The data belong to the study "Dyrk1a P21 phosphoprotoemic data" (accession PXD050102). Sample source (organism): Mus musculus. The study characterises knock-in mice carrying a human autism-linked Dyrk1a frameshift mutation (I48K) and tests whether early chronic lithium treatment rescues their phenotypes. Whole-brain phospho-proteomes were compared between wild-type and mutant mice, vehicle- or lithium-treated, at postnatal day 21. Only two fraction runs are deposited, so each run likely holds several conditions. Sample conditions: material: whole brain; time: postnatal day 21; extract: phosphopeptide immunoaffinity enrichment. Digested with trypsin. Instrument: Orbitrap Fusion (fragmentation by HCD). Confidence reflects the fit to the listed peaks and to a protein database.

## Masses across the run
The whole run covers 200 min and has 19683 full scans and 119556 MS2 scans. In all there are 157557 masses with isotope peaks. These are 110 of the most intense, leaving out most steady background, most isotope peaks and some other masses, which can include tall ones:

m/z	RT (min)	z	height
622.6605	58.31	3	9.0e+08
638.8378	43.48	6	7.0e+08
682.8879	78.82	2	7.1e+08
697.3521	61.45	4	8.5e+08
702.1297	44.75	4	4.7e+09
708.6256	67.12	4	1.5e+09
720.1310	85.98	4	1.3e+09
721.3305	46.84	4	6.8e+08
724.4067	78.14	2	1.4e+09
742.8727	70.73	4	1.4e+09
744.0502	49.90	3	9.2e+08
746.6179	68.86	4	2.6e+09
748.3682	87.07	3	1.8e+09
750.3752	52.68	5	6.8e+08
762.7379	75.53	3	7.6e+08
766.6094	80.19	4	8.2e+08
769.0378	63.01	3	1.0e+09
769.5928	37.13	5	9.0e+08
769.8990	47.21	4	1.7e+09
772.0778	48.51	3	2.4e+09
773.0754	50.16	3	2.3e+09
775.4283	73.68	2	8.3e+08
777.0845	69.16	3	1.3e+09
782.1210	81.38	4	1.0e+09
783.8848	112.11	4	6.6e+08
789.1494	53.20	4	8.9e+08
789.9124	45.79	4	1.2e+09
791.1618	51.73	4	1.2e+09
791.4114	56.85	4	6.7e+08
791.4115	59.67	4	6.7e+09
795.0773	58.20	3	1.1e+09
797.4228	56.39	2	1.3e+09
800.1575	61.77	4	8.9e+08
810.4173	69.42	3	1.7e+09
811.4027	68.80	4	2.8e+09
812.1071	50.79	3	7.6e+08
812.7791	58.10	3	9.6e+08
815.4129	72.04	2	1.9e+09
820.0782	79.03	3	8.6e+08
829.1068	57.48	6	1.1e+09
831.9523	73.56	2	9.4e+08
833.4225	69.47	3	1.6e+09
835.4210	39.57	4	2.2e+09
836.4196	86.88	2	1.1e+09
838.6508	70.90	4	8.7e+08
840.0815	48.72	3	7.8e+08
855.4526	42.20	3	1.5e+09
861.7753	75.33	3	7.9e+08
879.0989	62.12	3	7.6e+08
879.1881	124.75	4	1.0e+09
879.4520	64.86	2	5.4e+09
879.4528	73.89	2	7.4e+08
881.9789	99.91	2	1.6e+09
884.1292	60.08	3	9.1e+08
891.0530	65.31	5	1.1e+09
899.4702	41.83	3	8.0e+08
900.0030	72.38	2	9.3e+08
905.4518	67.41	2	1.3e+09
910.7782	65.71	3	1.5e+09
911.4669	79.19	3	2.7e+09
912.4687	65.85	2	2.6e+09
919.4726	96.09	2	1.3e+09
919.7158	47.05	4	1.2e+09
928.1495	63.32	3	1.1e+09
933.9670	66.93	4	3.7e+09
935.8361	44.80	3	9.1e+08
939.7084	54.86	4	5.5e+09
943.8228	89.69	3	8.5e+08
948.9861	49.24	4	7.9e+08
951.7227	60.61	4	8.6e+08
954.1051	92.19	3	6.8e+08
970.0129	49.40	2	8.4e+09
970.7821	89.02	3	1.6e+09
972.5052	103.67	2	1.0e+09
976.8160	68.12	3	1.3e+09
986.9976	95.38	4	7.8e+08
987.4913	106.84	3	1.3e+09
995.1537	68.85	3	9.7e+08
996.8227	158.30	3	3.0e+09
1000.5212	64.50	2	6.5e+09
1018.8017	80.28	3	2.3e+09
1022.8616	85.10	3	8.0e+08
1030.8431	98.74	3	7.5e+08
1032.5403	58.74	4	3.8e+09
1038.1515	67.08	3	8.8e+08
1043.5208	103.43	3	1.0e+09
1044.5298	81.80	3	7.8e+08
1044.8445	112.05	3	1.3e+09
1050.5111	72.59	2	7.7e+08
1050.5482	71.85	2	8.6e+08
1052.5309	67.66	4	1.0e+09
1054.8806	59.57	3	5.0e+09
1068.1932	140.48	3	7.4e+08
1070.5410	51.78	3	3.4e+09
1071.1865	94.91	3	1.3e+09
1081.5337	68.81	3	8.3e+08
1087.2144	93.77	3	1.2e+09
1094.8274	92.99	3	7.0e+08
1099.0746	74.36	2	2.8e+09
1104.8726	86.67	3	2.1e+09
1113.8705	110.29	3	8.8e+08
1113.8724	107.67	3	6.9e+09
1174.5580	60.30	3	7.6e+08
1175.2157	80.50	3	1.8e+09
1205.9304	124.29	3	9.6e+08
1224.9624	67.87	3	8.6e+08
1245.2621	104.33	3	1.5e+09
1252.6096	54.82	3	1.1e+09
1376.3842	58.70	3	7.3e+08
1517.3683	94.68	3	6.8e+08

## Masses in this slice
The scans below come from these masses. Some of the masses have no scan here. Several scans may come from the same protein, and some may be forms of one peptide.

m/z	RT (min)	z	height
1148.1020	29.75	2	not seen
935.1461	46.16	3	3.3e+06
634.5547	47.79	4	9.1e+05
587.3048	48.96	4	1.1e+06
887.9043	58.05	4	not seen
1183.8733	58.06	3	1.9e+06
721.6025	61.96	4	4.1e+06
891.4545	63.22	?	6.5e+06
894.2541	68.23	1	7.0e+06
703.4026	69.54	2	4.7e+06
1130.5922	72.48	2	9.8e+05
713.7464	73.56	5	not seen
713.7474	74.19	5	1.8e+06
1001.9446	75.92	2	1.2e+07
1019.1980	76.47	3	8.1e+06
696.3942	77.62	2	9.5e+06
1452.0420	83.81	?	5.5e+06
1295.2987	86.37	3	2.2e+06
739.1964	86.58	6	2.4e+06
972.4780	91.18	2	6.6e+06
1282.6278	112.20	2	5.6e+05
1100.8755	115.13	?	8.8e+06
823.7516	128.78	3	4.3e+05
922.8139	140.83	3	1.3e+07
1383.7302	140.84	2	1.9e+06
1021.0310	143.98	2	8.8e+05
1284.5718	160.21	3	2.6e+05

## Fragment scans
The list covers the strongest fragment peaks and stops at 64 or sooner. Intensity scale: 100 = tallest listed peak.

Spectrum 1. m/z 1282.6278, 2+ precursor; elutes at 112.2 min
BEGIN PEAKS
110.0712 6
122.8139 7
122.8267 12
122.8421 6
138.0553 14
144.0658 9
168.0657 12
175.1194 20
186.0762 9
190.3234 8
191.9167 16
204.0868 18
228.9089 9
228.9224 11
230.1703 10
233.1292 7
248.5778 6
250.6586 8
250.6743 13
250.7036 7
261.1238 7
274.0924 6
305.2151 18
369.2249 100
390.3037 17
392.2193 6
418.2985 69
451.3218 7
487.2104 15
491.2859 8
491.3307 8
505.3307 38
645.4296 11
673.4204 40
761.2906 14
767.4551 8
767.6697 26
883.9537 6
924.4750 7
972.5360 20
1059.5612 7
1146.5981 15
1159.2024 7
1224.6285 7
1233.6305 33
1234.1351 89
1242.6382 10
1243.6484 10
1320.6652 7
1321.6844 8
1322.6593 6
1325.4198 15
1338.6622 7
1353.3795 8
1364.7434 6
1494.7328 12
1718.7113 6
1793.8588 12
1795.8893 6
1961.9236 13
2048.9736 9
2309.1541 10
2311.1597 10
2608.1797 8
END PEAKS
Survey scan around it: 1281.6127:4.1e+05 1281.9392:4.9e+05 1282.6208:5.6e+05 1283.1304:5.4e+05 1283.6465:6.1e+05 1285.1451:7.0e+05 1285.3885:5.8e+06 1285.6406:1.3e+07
Putative IDs:
1. (+304.21)-ISPAPSDSSPGELFAGGPGS(+79.97)PPR, 90%
Source protein: PH domain leucine-rich repeat-containing protein phosphatase 1 (Phlpp1, Q8CHE4)
Ion assignments:
ion	m/z
y1	175.12
y3	369.22
b1	418.30
b2	505.33
b4	673.42
b7	972.54
b8	1059.56
b9	1146.60
b10	1243.65
y10-H3PO4	924.48
y14-H3PO4	1320.67
y16-H3PO4	1494.73
y19-H3PO4	1793.86
y21-H3PO4	1961.92
y22-H3PO4	2048.97
a1	390.30
a4	645.43
precursor-H3PO4 2+	1233.63
whole tag	305.22
precursor-H3PO4 2+ isotope	1234.14

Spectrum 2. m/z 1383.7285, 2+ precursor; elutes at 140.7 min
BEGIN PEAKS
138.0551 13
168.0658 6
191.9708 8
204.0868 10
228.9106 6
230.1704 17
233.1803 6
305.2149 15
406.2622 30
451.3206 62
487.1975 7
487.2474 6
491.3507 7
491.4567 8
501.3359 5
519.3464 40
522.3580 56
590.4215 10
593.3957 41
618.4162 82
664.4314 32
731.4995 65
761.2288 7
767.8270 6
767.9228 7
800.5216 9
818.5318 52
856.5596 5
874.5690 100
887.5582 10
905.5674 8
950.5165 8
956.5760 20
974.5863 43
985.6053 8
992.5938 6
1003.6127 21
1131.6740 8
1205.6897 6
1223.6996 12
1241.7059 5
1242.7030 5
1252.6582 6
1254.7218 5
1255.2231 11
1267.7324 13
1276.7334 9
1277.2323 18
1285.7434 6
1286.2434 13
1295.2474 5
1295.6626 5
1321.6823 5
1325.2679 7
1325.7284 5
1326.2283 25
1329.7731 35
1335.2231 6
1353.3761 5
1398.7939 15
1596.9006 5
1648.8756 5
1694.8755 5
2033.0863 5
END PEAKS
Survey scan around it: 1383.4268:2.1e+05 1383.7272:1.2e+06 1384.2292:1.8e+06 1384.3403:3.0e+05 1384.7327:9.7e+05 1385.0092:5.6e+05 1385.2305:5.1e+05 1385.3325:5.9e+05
Putative IDs:
1. (+304.21)-TLVLSSS(+79.97)PTS(+79.97)PTQEPLAAAK(+304.21), 85%
Source protein: Rab-3A-interacting protein (Rab3ip, Q68EF0)
Ion assignments:
ion	m/z
y1	451.32
y2	522.36
y3	593.40
y4	664.43
y6	874.57
y7	1003.61
y8	1131.67
y10	1329.77
y13	1694.88
b1	406.26
b2	519.35
b3	618.42
b4	731.50
b5	818.53
b6	905.57
y7-H2O	985.61
y11-H3PO4	1398.79
y13-H3PO4	1596.90
b2-H2O	501.34
b5-H2O	800.52
b6-H2O	887.56
b7-H3PO4	974.59
b9-H2O	1252.66
a2	491.35
a3	590.42
whole tag	305.21

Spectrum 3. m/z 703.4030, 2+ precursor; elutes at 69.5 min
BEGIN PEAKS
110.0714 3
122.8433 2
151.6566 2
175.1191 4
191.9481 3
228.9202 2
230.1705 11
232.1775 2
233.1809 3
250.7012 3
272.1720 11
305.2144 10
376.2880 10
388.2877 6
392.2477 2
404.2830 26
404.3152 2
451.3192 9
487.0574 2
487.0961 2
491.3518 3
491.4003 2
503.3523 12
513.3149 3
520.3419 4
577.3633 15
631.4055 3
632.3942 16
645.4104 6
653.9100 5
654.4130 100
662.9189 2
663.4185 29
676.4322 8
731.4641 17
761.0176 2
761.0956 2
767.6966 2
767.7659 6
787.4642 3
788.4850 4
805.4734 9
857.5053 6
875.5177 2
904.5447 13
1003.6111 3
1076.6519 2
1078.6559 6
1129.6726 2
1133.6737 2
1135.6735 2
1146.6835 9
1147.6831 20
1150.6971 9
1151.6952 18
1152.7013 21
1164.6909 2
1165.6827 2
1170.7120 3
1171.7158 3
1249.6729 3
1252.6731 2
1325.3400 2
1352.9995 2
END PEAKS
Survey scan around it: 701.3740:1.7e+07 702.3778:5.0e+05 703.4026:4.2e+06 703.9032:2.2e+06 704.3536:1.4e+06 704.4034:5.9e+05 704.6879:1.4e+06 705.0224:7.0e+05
Putative IDs:
1. (+304.21)-VVEVGS(+79.97)K(+304.21), 99%
Source protein: Pyruvate kinase PKM (Pkm, P52480)
Ion assignments:
ion	m/z
y1	451.32
b1	404.28
b2	503.35
b3	632.39
b4	731.46
b5	788.49
y2-H3PO4	520.34
y3-H3PO4	577.36
y4-H3PO4	676.43
y5-H3PO4	805.47
y6-H3PO4	904.54
b6-H3PO4	857.51
a1	376.29
precursor-H3PO4 2+	654.41
whole tag	305.21

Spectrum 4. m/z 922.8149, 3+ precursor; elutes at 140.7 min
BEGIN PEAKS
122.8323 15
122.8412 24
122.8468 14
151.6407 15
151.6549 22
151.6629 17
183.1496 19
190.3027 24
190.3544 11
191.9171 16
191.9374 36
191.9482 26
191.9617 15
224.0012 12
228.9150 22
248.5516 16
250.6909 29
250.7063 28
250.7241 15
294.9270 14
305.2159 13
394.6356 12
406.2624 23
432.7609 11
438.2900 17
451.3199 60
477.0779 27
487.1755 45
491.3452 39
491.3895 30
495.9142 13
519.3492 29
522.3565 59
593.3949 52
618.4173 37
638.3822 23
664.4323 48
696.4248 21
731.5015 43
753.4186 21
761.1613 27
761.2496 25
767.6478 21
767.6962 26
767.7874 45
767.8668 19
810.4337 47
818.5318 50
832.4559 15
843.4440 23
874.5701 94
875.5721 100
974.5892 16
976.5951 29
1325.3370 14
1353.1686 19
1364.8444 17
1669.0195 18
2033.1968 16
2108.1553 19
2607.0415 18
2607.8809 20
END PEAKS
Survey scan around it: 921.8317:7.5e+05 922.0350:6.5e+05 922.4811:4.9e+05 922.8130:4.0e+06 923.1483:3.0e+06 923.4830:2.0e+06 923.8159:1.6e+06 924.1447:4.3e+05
Same neutral mass as scan 2, in a different charge state and at about the same time. Recurring here: that scan's b3, b4, b5, y1, y2, y3, y4 and y6.
Putative IDs:
1. (+304.21)-TLVLSSS(+79.97)PTS(+79.97)PTQEPLAAAK(+304.21), 60%
2. (+304.21)-TLVLSS(+79.97)SPTS(+79.97)PTQEPLAAAK(+304.21), 15%
3. (+304.21)-TLVLSSS(+79.97)PTSPT(+79.97)QEPLAAAK(+304.21), 5%
4. (+304.21)-TLVLSSS(+79.97)PT(+79.97)SPTQEPLAAAK(+304.21), 5%
Localization is not certain.
Source protein: Rab-3A-interacting protein (Rab3ip, Q68EF0)
Ion assignments (best match):
ion	m/z
y1	451.32
y2	522.36
y3	593.39
y4	664.43
y6	874.57
b1	406.26
b2	519.35
b3	618.42
b4	731.50
b5	818.53
b7-H3PO4	974.59
whole tag	305.22
y6 isotope	875.57

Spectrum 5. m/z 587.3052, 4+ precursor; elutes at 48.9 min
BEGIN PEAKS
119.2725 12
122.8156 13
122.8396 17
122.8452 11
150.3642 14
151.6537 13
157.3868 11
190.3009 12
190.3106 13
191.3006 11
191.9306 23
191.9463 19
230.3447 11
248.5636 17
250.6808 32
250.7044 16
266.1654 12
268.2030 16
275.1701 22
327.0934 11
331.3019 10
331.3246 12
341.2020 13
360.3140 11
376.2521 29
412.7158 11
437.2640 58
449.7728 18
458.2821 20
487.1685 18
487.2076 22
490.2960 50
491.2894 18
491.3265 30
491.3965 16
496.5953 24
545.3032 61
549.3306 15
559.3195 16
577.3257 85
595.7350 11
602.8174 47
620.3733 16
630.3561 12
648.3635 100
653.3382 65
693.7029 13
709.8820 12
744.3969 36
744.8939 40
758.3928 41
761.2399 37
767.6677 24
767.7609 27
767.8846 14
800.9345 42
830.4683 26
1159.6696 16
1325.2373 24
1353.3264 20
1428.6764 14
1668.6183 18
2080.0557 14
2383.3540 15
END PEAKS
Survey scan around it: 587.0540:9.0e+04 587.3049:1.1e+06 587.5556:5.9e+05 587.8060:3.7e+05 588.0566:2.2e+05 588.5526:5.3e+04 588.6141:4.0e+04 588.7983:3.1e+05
Putative IDs:
1. (+304.21)-ANSALS(+79.97)LTDTDHERK(+304.21), 99%
Source protein: Teneurin-1 (Tenm1, Q9WTS4)
Ion assignments:
ion	m/z
y4 2+	437.26
y6 2+	545.30
y7 2+	602.82
y8 2+	653.34
y9 2+	709.88
b1	376.25
b2	490.30
b3	577.33
b4	648.36
y10-H3PO4 2+	744.40
y11-H3PO4 2+	800.93
b3-H2O	559.32
b4-H2O	630.36
b6-H3PO4	830.47
a3	549.33
a4	620.37
y10-H3PO4 2+ isotope	744.89

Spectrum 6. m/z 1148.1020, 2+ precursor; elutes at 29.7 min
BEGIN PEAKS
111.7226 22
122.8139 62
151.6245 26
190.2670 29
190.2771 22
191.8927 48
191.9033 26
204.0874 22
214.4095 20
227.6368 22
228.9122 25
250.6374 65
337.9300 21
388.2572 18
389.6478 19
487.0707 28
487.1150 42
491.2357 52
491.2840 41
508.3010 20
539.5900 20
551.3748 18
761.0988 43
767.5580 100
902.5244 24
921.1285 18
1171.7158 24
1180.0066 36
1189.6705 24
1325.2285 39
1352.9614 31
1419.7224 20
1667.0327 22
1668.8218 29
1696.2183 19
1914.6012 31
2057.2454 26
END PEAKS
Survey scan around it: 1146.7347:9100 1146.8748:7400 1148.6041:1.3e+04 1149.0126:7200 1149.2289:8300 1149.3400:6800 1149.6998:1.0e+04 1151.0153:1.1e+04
Putative IDs: unknown

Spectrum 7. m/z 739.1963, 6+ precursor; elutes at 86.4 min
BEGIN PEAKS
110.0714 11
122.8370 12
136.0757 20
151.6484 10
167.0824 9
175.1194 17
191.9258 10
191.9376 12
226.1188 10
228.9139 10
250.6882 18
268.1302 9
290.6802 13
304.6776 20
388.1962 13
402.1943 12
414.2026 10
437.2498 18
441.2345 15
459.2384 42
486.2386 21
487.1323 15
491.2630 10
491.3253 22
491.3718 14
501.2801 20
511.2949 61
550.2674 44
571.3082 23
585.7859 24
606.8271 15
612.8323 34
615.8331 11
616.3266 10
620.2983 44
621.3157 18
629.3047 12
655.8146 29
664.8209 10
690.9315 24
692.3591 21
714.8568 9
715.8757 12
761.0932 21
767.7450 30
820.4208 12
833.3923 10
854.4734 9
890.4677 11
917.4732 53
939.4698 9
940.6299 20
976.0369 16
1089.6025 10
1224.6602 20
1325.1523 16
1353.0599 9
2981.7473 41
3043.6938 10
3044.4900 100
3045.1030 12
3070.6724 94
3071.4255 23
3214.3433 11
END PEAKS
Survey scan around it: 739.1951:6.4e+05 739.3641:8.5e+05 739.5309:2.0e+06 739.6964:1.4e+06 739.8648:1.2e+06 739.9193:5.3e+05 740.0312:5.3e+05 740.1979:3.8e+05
Putative IDs:
1. (+304.21)-HS(+79.97)PPPAQASAVSYS(+79.97)PTLVQAVVIHHS(+79.97)PPLPQAATHHR, 60%
2. (+304.21)-HS(+79.97)PPPAQASAVS(+79.97)YSPTLVQAVVIHHS(+79.97)PPLPQAATHHR, 10%
3. (+304.21)-HS(+79.97)PPPAQASAVSYSPT(+79.97)LVQAVVIHHS(+79.97)PPLPQAATHHR, 10%
4. (+304.21)-HS(+79.97)PPPAQASAVSY(+79.97)SPTLVQAVVIHHS(+79.97)PPLPQAATHHR, 10%
Localization is not certain.
Source protein: Protocadherin 11 X-linked (Pcdh11x, F6ZNL5)
Ion assignments (best match):
ion	m/z
y1	175.12
y6	692.36
y7	820.42
y8	917.47
y8 2+	459.24
y11	1224.66
y11 2+	612.83
y14 2+	833.39
y16 2+	939.47
b4 2+	402.19
b6 2+	486.24
b7 2+	550.27
b8 2+	585.79
b9 2+	629.30
b10 2+	664.82
y13-H3PO4 2+	715.88
b2-H3PO4	511.29
b3-H3PO4 2+	304.68
b6-H3PO4 2+	437.25
b7-H3PO4 2+	501.28
b9-H2O 2+	620.30
b10-H3PO4 2+	615.83
b10-H2O 2+	655.81
PQ internal	226.12
PPPAQ internal	491.26
immonium H	110.07
immonium Y	136.08

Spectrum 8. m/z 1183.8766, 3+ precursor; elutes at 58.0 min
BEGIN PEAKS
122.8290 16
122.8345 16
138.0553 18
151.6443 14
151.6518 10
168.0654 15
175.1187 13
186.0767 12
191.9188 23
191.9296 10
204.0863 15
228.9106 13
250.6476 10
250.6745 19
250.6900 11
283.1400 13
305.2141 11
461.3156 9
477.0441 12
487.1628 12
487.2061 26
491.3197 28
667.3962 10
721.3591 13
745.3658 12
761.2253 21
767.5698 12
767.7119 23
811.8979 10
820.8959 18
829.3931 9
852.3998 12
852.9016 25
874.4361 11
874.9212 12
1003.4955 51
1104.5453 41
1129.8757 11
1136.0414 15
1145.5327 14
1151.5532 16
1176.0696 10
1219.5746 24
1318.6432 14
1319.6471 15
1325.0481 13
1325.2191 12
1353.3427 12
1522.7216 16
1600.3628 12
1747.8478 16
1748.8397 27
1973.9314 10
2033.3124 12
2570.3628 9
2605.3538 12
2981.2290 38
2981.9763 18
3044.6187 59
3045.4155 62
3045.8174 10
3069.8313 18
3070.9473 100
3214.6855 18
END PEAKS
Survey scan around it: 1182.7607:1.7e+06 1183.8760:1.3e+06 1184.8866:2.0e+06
Putative IDs:
1. (+304.21)-RHSVSEM(+15.99)TS(+79.97)C(+57.02)PEPQGFVDTPGQGPSGTFR at M+1, 35%
2. (+304.21)-RHSVSEM(+15.99)T(+79.97)SC(+57.02)PEPQGFVDTPGQGPSGTFR at M+1, 20%
3. (+304.21)-RHS(+79.97)VSEM(+15.99)TSC(+57.02)PEPQGFVDTPGQGPSGTFR at M+1, 20%
4. (+304.21)-RHSVS(+79.97)EM(+15.99)TSC(+57.02)PEPQGFVDTPGQGPSGTFR at M+1, 15%
Localization is not certain.
Source protein: Proline-rich protein 5 (Prr5, Q812A5)
Ion assignments (best match):
ion	m/z
y1	175.12
y7	721.36
y10	1003.50
y11	1104.55
y12	1219.57
y13	1318.64
y15	1522.72
y17	1747.85
y17 2+	874.44
y19	1973.93
b1	461.32
b3-H2O	667.40
b12-H3PO4 2+	852.40
PQG internal	283.14
whole tag	305.21
b12-H3PO4 2+ isotope	852.90
y13 isotope	1319.65
y17 isotope	1748.84

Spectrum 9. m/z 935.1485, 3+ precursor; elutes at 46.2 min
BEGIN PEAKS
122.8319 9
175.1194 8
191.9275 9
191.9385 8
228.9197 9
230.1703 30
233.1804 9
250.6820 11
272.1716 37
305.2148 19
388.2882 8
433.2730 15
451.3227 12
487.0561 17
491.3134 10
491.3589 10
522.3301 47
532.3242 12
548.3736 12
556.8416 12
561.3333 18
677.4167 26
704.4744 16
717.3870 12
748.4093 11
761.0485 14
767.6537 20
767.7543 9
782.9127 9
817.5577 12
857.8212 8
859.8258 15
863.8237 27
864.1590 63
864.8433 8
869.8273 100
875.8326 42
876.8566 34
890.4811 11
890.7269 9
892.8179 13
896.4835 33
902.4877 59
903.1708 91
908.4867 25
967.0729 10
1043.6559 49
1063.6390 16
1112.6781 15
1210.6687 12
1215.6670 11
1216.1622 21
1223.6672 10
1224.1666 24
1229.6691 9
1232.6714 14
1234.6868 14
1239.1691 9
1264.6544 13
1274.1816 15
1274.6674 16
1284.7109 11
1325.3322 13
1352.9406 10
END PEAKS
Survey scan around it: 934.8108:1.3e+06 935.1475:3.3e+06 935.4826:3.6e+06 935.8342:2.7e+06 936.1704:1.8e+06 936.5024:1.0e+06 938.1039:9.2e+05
Putative IDs:
1. (+304.21)-QQSS(+79.97)SSK(+304.21)GDS(+79.97)PELK(+304.21)PR, 35%
2. (+304.21)-QQS(+79.97)SSSK(+304.21)GDS(+79.97)PELK(+304.21)PR, 35%
3. (+304.21)-QQSSSS(+79.97)K(+304.21)GDS(+79.97)PELK(+304.21)PR, 15%
4. (+304.21)-QQSSS(+79.97)SK(+304.21)GDS(+79.97)PELK(+304.21)PR, 10%
Localization is not certain.
Source protein: Disabled homolog 2-interacting protein (Dab2ip, Q3UHC7)
Ion assignments (best match):
ion	m/z
y1	175.12
y2	272.17
y3	704.47
y4	817.56
y6	1043.66
y6 2+	522.33
b1	433.27
b2	561.33
y7-H3PO4	1112.68
y7-H3PO4 2+	556.84
b4-H3PO4	717.39
b9-H3PO4 2+	748.41
precursor-H3PO4 3+	902.49
whole tag	305.21

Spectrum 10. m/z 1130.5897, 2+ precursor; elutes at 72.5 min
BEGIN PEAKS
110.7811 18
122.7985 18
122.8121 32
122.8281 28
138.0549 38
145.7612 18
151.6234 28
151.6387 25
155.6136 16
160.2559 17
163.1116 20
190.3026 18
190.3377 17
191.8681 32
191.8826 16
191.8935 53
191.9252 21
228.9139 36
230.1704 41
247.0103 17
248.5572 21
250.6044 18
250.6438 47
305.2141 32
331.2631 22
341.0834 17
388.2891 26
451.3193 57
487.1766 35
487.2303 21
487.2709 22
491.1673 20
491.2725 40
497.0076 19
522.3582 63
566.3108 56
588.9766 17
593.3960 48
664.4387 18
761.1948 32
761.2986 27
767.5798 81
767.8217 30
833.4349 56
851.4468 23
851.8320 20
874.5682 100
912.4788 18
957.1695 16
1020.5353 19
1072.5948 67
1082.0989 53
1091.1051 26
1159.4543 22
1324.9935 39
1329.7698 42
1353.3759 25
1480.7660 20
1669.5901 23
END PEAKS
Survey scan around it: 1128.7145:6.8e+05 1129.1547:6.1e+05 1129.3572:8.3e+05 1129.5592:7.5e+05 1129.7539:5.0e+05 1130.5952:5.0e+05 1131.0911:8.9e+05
Against scan 2, the neutral mass is about 506.28 Da lighter. The peaks in common include scan 2's y1, y2, y3, y4, y6 and y10.
Putative IDs:
1. (+304.21)-SSSPTS(+79.97)PTQEPLAAAK(+304.21), 70%
2. (+304.21)-SSSPT(+79.97)SPTQEPLAAAK(+304.21), 15%
Localization is not certain.
Source protein: Rab-3A-interacting protein (Rab3ip, Q68EF0)
Ion assignments (best match):
ion	m/z
y1	451.32
y2	522.36
y3	593.40
y4	664.44
y6	874.57
y10	1329.77
b3	566.31
b6-H3PO4	833.43
whole tag	305.21

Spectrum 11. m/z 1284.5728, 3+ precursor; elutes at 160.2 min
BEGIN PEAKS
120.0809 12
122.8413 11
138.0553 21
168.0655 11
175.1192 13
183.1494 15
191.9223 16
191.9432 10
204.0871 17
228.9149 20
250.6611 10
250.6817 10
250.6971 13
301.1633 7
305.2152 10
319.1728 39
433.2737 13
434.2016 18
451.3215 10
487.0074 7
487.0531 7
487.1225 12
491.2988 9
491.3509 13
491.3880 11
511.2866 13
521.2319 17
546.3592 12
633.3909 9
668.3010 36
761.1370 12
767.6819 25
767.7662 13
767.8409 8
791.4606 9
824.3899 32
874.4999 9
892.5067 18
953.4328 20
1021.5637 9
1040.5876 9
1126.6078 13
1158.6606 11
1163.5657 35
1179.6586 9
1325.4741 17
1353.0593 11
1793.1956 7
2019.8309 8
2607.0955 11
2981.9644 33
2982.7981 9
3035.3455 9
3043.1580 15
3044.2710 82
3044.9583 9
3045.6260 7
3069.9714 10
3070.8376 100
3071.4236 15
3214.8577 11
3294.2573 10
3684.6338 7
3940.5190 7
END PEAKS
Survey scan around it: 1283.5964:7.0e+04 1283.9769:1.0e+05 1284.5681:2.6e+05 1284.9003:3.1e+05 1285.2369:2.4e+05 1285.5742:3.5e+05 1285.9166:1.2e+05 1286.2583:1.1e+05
Putative IDs:
1. (+304.21)-QLSSATFSS(+79.97)AFSDNGLDSDDEEPIEGVFSN(+0.98)GSR at M+1, 90%
Source protein: PH domain leucine-rich repeat-containing protein phosphatase 1 (Phlpp1, Q8CHE4)
Ion assignments:
ion	m/z
y1	175.12
y3	319.17
y4	434.20
y5	521.23
y6	668.30
y8	824.39
y9	953.43
y11	1163.57
b1	433.27
b2	546.36
b3	633.39
b5	791.46
b6	892.51
b8	1126.61
y3-H2O	301.16
b6-H2O	874.50
b7-H2O	1021.56
immonium F	120.08
whole tag	305.22

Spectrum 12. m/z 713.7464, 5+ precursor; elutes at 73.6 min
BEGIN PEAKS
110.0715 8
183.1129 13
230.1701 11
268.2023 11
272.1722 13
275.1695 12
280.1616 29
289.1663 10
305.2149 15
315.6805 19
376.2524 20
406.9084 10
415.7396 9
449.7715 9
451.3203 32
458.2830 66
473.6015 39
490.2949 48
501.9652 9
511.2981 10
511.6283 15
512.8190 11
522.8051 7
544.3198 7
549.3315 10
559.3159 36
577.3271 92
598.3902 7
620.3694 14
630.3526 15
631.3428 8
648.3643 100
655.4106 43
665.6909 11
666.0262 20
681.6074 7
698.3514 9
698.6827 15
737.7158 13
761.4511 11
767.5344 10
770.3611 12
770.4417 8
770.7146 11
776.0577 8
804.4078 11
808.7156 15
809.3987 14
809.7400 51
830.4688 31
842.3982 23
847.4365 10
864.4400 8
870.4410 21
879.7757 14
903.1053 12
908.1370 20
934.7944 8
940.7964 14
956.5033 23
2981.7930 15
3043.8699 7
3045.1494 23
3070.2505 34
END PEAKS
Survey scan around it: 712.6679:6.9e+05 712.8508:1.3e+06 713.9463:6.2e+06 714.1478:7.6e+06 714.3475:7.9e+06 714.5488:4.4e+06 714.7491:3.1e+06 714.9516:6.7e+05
Compared with scan 5, the neutral mass is about 1218.50 Da heavier. Shared peaks include scan 5's b1, b2, b3 and b4.
Putative IDs:
1. (+304.21)-ANSALS(+79.97)LTDTDHERK(+304.21)S(+79.97)DGENGFK(+304.21), 55%
2. (+304.21)-ANSALS(+79.97)LTDT(+79.97)DHERK(+304.21)SDGENGFK(+304.21), 30%
Localization is not certain.
Source protein: Teneurin-1 (Tenm1, Q9WTS4)
Ion assignments (best match):
ion	m/z
y1	451.32
y2	598.39
y3	655.41
b1	376.25
b2	490.29
b3	577.33
b4	648.36
b5	761.45
b3-H2O	559.32
b4-H2O	630.35
b4-NH3	631.34
b6-H3PO4	830.47
a3	549.33
a4	620.37
immonium H	110.07
whole tag	305.21

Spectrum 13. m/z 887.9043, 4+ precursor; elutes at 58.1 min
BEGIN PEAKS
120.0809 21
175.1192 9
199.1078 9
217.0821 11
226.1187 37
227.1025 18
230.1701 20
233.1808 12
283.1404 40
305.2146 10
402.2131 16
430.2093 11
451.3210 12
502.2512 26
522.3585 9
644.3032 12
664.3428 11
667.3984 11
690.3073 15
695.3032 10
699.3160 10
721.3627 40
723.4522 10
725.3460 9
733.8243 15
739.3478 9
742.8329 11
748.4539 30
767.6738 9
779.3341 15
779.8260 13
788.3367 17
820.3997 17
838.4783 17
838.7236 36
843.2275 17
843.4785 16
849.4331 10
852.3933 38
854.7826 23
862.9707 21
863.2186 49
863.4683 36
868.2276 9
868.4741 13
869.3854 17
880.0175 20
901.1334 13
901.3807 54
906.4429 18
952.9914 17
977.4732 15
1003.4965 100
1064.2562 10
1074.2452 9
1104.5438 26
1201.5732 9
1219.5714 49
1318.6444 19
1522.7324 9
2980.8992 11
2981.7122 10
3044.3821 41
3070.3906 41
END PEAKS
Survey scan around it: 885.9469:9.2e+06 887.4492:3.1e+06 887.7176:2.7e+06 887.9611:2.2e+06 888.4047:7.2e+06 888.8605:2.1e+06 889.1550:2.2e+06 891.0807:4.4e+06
Putative IDs:
1. (+304.21)-RHSVS(+79.97)EM(+15.99)TSC(+57.02)PEPQGFVDTPGQGPSGTFR, 35%
2. (+304.21)-RHS(+79.97)VSEM(+15.99)TSC(+57.02)PEPQGFVDTPGQGPSGTFR, 20%
3. (+304.21)-RHSVSEM(+15.99)TS(+79.97)C(+57.02)PEPQGFVDTPGQGPSGTFR, 15%
4. (+304.21)-RHSVSEM(+15.99)T(+79.97)SC(+57.02)PEPQGFVDTPGQGPSGTFR, 15%
Localization is not certain.
Source protein: Proline-rich protein 5 (Prr5, Q812A5)
Ion assignments (best match):
ion	m/z
y1	175.12
y6	664.34
y7	721.36
y9	906.44
y10	1003.50
y10 2+	502.25
y11	1104.54
y12	1219.57
y13	1318.64
y15	1522.73
b10 2+	788.34
b12 2+	901.38
b15 3+	695.30
b3-H2O	667.40
b9-H2O 2+	699.32
b10-H3PO4 2+	739.35
b10-H2O 2+	779.33
b10-NH3 2+	779.83
b12-H3PO4 2+	852.39
TP internal	199.11
DT internal	217.08
PQ internal	226.12
PE internal	227.10
PQG internal	283.14
PQGF internal	430.21
PQGFVD internal	644.30
immonium F	120.08
whole tag	305.21

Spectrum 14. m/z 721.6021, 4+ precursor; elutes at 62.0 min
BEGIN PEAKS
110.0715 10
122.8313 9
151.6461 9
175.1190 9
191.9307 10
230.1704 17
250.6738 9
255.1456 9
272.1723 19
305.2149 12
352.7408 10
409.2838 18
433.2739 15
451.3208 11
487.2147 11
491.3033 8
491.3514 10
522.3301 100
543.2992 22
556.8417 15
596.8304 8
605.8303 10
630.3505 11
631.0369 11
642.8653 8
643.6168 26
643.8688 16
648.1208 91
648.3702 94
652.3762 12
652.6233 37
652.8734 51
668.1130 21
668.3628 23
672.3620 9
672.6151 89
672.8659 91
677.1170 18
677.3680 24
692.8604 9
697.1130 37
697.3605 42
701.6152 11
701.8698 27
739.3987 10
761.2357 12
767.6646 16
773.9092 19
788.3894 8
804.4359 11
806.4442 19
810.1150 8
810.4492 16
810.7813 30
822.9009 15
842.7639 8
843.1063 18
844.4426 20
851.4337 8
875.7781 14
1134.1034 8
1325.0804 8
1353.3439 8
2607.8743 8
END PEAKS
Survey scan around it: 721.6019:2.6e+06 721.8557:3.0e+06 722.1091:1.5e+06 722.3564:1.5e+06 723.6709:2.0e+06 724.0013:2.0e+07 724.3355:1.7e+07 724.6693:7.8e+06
Putative IDs:
1. (+304.21)-QQSS(+79.97)S(+79.97)SK(+304.21)GDS(+79.97)PELK(+304.21)PR, 35%
2. (+304.21)-QQSSS(+79.97)S(+79.97)K(+304.21)GDS(+79.97)PELK(+304.21)PR, 35%
3. (+304.21)-QQSS(+79.97)SS(+79.97)K(+304.21)GDS(+79.97)PELK(+304.21)PR, 15%
4. (+304.21)-QQS(+79.97)S(+79.97)SSK(+304.21)GDS(+79.97)PELK(+304.21)PR, 5%
Localization is not certain.
Source protein: Disabled homolog 2-interacting protein (Dab2ip, Q3UHC7)
Ion assignments (best match):
ion	m/z
y1	175.12
y2	272.17
y3 2+	352.74
y4 2+	409.28
y6 2+	522.33
y7 2+	605.83
b1	433.27
b3	648.37
y2-NH3	255.15
y7-H3PO4 2+	556.84
y7-H2O 2+	596.83
y9-H3PO4 2+	642.87
b3-H2O	630.35
b9-H3PO4 2+	788.39
precursor-H3PO4 4+	697.11
whole tag	305.21
precursor-H3PO4 4+ isotope	697.36

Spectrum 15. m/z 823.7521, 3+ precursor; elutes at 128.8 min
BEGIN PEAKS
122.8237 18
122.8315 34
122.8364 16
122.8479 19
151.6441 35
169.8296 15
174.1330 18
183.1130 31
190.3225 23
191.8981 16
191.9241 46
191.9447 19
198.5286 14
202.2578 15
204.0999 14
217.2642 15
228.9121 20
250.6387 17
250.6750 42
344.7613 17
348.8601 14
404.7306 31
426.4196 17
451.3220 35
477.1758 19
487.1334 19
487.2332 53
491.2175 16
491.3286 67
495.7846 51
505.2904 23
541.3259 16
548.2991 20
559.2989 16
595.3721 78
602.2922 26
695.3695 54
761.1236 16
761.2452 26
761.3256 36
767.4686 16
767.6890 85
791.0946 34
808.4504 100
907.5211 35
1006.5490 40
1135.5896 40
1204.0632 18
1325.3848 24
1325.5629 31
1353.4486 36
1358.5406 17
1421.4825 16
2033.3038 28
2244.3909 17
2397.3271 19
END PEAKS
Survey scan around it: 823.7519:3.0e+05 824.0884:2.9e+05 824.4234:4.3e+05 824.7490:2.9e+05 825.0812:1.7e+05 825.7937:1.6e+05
Putative IDs:
1. (+304.21)-GADFLVT(+79.97)EVEN(+0.98)GGSLGSK(+304.21), 80%
2. (+304.21)-GADFLVT(+79.97)EVENGGSLGSK(+304.21) at M+1, 5%
Deamidation and a 13C precursor both add about 1 Da.
Source protein: Pyruvate kinase PKM (Pkm, P52480)
Ion assignments (best match):
ion	m/z
y1	451.32
y3	595.37
b3	548.30
b4	695.37
b5	808.45
b6	907.52
y8-H2O	1006.55
y9-H2O	1135.59
precursor-H3PO4 3+	791.09

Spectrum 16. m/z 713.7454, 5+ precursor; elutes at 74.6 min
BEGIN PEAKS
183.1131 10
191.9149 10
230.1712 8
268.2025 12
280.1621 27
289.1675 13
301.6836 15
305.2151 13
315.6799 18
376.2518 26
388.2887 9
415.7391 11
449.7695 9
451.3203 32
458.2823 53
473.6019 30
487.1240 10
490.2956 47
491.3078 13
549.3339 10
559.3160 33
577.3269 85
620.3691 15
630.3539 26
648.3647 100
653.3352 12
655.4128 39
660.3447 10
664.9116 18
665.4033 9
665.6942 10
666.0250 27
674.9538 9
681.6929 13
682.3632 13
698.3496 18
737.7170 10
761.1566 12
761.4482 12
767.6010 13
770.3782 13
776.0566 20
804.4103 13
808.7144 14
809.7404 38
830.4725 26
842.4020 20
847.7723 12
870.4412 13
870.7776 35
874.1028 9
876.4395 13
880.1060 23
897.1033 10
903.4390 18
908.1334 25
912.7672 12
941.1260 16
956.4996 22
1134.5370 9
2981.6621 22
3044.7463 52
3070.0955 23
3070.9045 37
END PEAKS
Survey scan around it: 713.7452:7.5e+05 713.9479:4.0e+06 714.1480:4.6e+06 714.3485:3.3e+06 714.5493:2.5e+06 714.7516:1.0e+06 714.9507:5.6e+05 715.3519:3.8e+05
Putative IDs:
1. (+304.21)-ANSALS(+79.97)LTDTDHERK(+304.21)S(+79.97)DGENGFK(+304.21), 45%
2. (+304.21)-ANSALS(+79.97)LTDT(+79.97)DHERK(+304.21)SDGENGFK(+304.21), 25%
3. (+304.21)-ANSALS(+79.97)LT(+79.97)DTDHERK(+304.21)SDGENGFK(+304.21), 20%
Localization is not certain.
Source protein: Teneurin-1 (Tenm1, Q9WTS4)
Ion assignments (best match):
ion	m/z
y1	451.32
y3	655.41
b1	376.25
b2	490.30
b3	577.33
b4	648.36
b5	761.45
b3-H2O	559.32
b4-H2O	630.35
b6-H3PO4	830.47
a3	549.33
a4	620.37
whole tag	305.22

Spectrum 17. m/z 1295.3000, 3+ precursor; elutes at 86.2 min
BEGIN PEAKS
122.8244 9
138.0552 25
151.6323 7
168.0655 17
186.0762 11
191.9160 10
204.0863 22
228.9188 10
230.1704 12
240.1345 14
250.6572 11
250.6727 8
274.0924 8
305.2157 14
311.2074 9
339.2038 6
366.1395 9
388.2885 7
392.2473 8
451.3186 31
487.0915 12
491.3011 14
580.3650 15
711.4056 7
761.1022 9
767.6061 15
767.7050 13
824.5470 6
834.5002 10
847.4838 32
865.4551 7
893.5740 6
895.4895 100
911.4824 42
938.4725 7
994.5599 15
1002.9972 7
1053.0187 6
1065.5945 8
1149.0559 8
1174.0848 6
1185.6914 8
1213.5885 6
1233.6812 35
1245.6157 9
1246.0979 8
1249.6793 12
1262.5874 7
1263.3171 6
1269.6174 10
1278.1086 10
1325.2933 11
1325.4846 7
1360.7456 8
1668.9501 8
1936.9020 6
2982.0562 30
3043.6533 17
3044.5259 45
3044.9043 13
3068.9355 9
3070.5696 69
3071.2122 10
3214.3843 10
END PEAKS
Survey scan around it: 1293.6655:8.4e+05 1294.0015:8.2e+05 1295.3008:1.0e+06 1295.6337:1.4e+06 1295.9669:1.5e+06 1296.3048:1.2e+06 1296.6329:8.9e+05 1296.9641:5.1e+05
Putative IDs:
1. (+304.21)-SK(+304.21)S(+79.97)M(+15.99)TSELEEM(+15.99)EYEQQPAAVPSMEK(+304.21), 60%
2. (+304.21)-SK(+304.21)SM(+15.99)TS(+79.97)ELEEM(+15.99)EYEQQPAAVPSMEK(+304.21), 25%
3. (+304.21)-SK(+304.21)SM(+15.99)T(+79.97)SELEEM(+15.99)EYEQQPAAVPSMEK(+304.21), 15%
Localization is not certain.
Source protein: SH3 and multiple ankyrin repeat domains protein 1 (Shank1, D3YZU4)
Ion assignments (best match):
ion	m/z
y1	451.32
y2	580.37
y3	711.41
y5	895.49
y6	994.56
y7	1065.59
y9	1233.68
b1	392.25
b2	824.55
b3-H3PO4	893.57
b11-H3PO4 2+	938.47
b12-H3PO4 2+	1003.00
b14-H3PO4 2+	1149.06
PAA internal	240.13
PAAV internal	339.20
whole tag	305.22

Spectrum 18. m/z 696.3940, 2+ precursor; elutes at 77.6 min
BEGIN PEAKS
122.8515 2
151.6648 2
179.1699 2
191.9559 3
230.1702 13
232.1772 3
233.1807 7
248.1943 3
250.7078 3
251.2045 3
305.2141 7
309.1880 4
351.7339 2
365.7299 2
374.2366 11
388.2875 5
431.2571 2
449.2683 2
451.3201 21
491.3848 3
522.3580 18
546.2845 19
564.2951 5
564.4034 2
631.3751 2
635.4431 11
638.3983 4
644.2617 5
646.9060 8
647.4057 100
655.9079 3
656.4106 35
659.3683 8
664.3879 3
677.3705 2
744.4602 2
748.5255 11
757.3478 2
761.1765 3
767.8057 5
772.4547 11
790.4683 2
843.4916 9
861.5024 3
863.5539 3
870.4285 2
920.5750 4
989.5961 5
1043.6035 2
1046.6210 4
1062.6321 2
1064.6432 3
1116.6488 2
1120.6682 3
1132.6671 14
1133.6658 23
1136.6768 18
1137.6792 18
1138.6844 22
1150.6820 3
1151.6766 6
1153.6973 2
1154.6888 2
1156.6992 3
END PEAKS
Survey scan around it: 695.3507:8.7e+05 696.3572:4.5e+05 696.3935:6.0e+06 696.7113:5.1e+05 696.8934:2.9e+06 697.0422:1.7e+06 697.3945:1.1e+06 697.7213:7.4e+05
Putative IDs:
1. (+304.21)-S(+79.97)GDILAK(+304.21), 99%
Source protein: Proline-rich protein 5 (Prr5, Q812A5)
Ion assignments:
ion	m/z
y1	451.32
y2	522.36
y3	635.44
y4	748.53
y5	863.55
y6	920.58
b3	644.26
b4	757.35
b5	870.43
b2-H3PO4	431.26
b3-H3PO4	546.28
b4-H3PO4	659.37
b5-H3PO4	772.45
b6-H3PO4	843.49
precursor-H3PO4 2+	647.41
whole tag	305.21

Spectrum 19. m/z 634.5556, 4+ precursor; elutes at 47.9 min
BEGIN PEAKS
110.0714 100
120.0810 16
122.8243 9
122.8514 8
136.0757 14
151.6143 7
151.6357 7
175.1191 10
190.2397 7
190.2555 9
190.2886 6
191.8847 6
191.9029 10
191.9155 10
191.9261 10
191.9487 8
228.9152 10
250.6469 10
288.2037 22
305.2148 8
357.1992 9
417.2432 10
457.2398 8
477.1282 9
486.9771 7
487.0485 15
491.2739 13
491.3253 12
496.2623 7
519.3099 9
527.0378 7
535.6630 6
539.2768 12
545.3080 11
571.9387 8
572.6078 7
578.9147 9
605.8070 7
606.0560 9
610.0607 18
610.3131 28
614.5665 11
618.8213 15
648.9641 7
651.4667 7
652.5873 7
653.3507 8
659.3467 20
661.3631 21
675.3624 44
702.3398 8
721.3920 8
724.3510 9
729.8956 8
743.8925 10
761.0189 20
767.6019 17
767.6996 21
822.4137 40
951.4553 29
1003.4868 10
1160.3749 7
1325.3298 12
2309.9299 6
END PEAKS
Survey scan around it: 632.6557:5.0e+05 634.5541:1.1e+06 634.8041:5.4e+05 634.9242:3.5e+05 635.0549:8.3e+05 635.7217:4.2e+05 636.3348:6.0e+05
Putative IDs:
1. (+304.21)-QS(+79.97)FNSRETLHEYNQELR, 55%
2. (+304.21)-QSFNS(+79.97)RETLHEYNQELR, 20%
3. (+304.21)-QSFNSRET(+79.97)LHEYNQELR, 20%
Localization is not certain.
Source protein: Teneurin-1 (Tenm1, Q9WTS4)
Ion assignments (best match):
ion	m/z
y1	175.12
y2	288.20
y3	417.24
y4	545.31
y5	659.35
y6	822.41
y7	951.46
b9 2+	724.35
b11 3+	571.94
b8-H3PO4 2+	618.82
b9-H3PO4 2+	675.36
b10-H3PO4 2+	743.89
precursor-H3PO4 4+	610.06
immonium H	110.07
immonium F	120.08
immonium Y	136.08
whole tag	305.21
precursor-H3PO4 4+ isotope	610.31

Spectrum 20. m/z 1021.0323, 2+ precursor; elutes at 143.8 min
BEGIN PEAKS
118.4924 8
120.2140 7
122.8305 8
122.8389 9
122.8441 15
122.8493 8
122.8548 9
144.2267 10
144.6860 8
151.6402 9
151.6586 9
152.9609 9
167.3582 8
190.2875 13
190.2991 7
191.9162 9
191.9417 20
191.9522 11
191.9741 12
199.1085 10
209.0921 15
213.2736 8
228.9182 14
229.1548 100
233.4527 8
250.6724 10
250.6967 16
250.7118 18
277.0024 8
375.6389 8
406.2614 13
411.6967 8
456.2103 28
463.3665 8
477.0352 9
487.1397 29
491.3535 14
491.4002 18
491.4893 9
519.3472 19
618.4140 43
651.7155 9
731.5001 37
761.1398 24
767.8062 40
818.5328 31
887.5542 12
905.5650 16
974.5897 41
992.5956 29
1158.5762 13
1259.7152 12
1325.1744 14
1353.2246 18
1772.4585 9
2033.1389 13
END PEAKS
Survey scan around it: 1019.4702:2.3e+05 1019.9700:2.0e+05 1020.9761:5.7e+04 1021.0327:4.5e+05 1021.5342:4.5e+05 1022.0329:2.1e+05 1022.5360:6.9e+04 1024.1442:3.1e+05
Relative to scan 2, the neutral mass is about 725.39 Da lighter. Recurring here: scan 2's b1, b2, b3, b4, b5 and b6.
Putative IDs:
1. (+304.21)-TLVLSSSPTS(+79.97)PTQEPL, 85%
2. (+304.21)-TLVLSSSPT(+79.97)SPTQEPL, 10%
Localization is not certain.
Source protein: Rab-3A-interacting protein (Rab3ip, Q68EF0)
Ion assignments (best match):
ion	m/z
y2	229.15
b1	406.26
b2	519.35
b3	618.41
b4	731.50
b5	818.53
b6	905.57
b7	992.60
b6-H2O	887.55
b7-H2O	974.59
b10-H3PO4	1259.72
a2	491.35
PTQE internal	456.21

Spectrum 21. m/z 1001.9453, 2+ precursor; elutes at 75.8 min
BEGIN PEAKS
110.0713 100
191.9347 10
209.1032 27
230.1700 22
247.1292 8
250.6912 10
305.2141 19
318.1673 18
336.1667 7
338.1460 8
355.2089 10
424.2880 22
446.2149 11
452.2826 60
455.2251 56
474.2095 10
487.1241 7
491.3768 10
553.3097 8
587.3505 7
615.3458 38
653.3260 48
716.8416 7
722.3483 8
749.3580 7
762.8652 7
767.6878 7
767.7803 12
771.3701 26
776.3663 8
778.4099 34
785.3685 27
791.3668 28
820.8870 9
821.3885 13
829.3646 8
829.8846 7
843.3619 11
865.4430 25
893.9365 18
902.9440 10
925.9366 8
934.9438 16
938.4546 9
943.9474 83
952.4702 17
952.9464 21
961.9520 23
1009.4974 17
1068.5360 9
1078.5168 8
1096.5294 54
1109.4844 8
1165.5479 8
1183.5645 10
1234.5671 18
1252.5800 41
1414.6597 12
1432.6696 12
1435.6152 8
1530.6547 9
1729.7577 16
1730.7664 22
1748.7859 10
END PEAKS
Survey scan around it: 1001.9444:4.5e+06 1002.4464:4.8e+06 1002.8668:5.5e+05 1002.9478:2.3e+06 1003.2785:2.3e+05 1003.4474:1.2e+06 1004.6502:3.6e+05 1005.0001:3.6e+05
Putative IDs:
1. (+304.21)-SSSSS(+79.97)SSGGGLLPY(+79.97)PR, 10%
2. (+304.21)-S(+79.97)SSSSSSGGGLLPY(+79.97)PR, 10%
3. (+304.21)-SSS(+79.97)SSSSGGGLLPY(+79.97)PR, 10%
4. (+304.21)-SS(+79.97)SSSSSGGGLLPY(+79.97)PR, 10%
Localization is not certain.
Source protein: Zinc finger, C3H1-type containing (Zfc3h1, B2RT41), if the peptide is right
Ion assignments (best match):
ion	m/z
y8	952.47
y9	1009.50
y10	1096.53
y11	1183.56
y6-NH3	821.39
y10-H2O	1078.52
y11-H2O	1165.55
y12-H3PO4	1252.58
b15-H3PO4	1730.77
precursor-H3PO4 2+	952.95
whole tag	305.21

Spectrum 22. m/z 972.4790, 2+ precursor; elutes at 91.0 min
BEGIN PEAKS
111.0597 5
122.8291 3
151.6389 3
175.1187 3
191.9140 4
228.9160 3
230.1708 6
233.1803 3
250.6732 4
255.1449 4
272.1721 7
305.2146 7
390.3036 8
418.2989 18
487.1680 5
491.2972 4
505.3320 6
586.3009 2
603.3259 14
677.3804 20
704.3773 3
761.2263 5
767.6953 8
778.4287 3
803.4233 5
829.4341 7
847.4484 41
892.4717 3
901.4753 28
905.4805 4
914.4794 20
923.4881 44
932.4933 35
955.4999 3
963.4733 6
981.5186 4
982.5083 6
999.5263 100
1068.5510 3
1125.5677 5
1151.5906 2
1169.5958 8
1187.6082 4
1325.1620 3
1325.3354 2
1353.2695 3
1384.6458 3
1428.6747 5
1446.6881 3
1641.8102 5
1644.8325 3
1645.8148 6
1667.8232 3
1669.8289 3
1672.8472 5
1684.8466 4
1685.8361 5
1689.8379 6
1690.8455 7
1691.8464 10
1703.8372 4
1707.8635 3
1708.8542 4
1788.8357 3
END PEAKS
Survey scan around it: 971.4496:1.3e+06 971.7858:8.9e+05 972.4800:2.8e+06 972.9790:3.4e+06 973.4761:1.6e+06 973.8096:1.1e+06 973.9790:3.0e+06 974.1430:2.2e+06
Putative IDs:
1. (+304.21)-LSGDTS(+79.97)PPTTPSFPR, 99%
Source protein: Lethal(3)malignant brain tumor-like protein 3 (L3mbtl3, Q8BLB7)
Ion assignments:
ion	m/z
y1	175.12
y2	272.17
y5	603.33
y6	704.38
y9	999.53
b1	418.30
b2	505.33
b4	677.38
b5	778.43
y2-NH3	255.14
y5-NH3	586.30
y9-H2O	981.52
y9-NH3	982.51
y10-H3PO4	1068.55
y11-H3PO4	1169.60
y14-H3PO4	1428.67
b6-H3PO4	847.45
a1	390.30
precursor-H3PO4 2+	923.49
precursor-H2O 2+	963.47
whole tag	305.21

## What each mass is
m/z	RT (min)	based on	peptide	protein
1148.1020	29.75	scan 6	no label	-
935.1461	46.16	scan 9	(+304.21)-QQSS(+79.97)SSK(+304.21)GDS(+79.97)PELK(+304.21)PR (site uncertain)	Dab2ip
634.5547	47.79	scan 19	(+304.21)-QS(+79.97)FNSRETLHEYNQELR (site uncertain)	Tenm1
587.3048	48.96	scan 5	(+304.21)-ANSALS(+79.97)LTDTDHERK(+304.21)	Tenm1
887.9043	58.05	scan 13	(+304.21)-RHSVS(+79.97)EM(+15.99)TSC(+57.02)PEPQGFVDTPGQGPSGTFR (site uncertain)	Prr5
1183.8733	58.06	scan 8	(+304.21)-RHSVSEM(+15.99)TS(+79.97)C(+57.02)PEPQGFVDTPGQGPSGTFR at M+1 (site uncertain)	Prr5
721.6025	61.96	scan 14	(+304.21)-QQSS(+79.97)S(+79.97)SK(+304.21)GDS(+79.97)PELK(+304.21)PR (site uncertain)	Dab2ip
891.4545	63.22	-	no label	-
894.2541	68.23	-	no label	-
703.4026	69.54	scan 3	(+304.21)-VVEVGS(+79.97)K(+304.21)	Pkm
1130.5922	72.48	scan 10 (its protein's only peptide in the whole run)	(+304.21)-SSSPTS(+79.97)PTQEPLAAAK(+304.21) (site uncertain)	Rab3ip (rests on one peptide)
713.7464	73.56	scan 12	(+304.21)-ANSALS(+79.97)LTDTDHERK(+304.21)S(+79.97)DGENGFK(+304.21) (site uncertain)	Tenm1
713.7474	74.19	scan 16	(+304.21)-ANSALS(+79.97)LTDTDHERK(+304.21)S(+79.97)DGENGFK(+304.21) (site uncertain)	Tenm1
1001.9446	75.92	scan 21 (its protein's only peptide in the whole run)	(+304.21)-SSSSS(+79.97)SSGGGLLPY(+79.97)PR (only a guess)	Zfc3h1, if the peptide is right (rests on one peptide)
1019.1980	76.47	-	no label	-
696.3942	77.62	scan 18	(+304.21)-S(+79.97)GDILAK(+304.21)	Prr5
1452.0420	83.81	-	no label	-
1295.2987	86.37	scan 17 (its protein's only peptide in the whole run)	(+304.21)-SK(+304.21)S(+79.97)M(+15.99)TSELEEM(+15.99)EYEQQPAAVPSMEK(+304.21) (site uncertain)	Shank1 (rests on one peptide)
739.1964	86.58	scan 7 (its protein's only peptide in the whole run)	(+304.21)-HS(+79.97)PPPAQASAVSYS(+79.97)PTLVQAVVIHHS(+79.97)PPLPQAATHHR (site uncertain)	Pcdh11x (rests on one peptide)
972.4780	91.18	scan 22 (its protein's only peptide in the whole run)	(+304.21)-LSGDTS(+79.97)PPTTPSFPR	L3mbtl3 (rests on one peptide)
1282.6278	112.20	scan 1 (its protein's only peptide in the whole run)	(+304.21)-ISPAPSDSSPGELFAGGPGS(+79.97)PPR	Phlpp1 (rests on one peptide)
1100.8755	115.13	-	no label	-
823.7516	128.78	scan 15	(+304.21)-GADFLVT(+79.97)EVEN(+0.98)GGSLGSK(+304.21) (uncertain)	Pkm
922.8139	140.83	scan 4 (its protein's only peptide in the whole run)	(+304.21)-TLVLSSS(+79.97)PTS(+79.97)PTQEPLAAAK(+304.21) (site uncertain)	Rab3ip (rests on one peptide)
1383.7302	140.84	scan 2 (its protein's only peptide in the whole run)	(+304.21)-TLVLSSS(+79.97)PTS(+79.97)PTQEPLAAAK(+304.21)	Rab3ip (rests on one peptide)
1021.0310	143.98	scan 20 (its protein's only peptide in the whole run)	(+304.21)-TLVLSSSPTS(+79.97)PTQEPL (site uncertain)	Rab3ip (rests on one peptide)
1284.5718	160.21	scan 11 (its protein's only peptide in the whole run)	(+304.21)-QLSSATFSS(+79.97)AFSDNGLDSDDEEPIEGVFSN(+0.98)GSR at M+1	Phlpp1 (rests on one peptide)

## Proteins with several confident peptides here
- Scans 1 and 11: 2 peptides of PH domain leucine-rich repeat-containing protein phosphatase 1 (Phlpp1, Q8CHE4). These scans cover residues 285-307 and 1486-1518 of its 1687 residues.
- Scans 2, 4, 10 and 20: 3 peptides of Rab-3A-interacting protein (Rab3ip, Q68EF0). These scans cover residues 209-228 of its 428 residues.
- Scans 3 and 15: 2 peptides of Pyruvate kinase PKM (Pkm, P52480). These scans cover residues 167-173 and 189-206 of its 531 residues.
- Scans 5, 12, 16 and 19: 3 peptides of Teneurin-1 (Tenm1, Q9WTS4). These scans cover residues 38-54 and 140-162 of its 2731 residues.
- Scans 8, 13 and 18: 2 peptides of Proline-rich protein 5 (Prr5, Q812A5). These scans cover residues 241-247 and 281-309 of its 387 residues.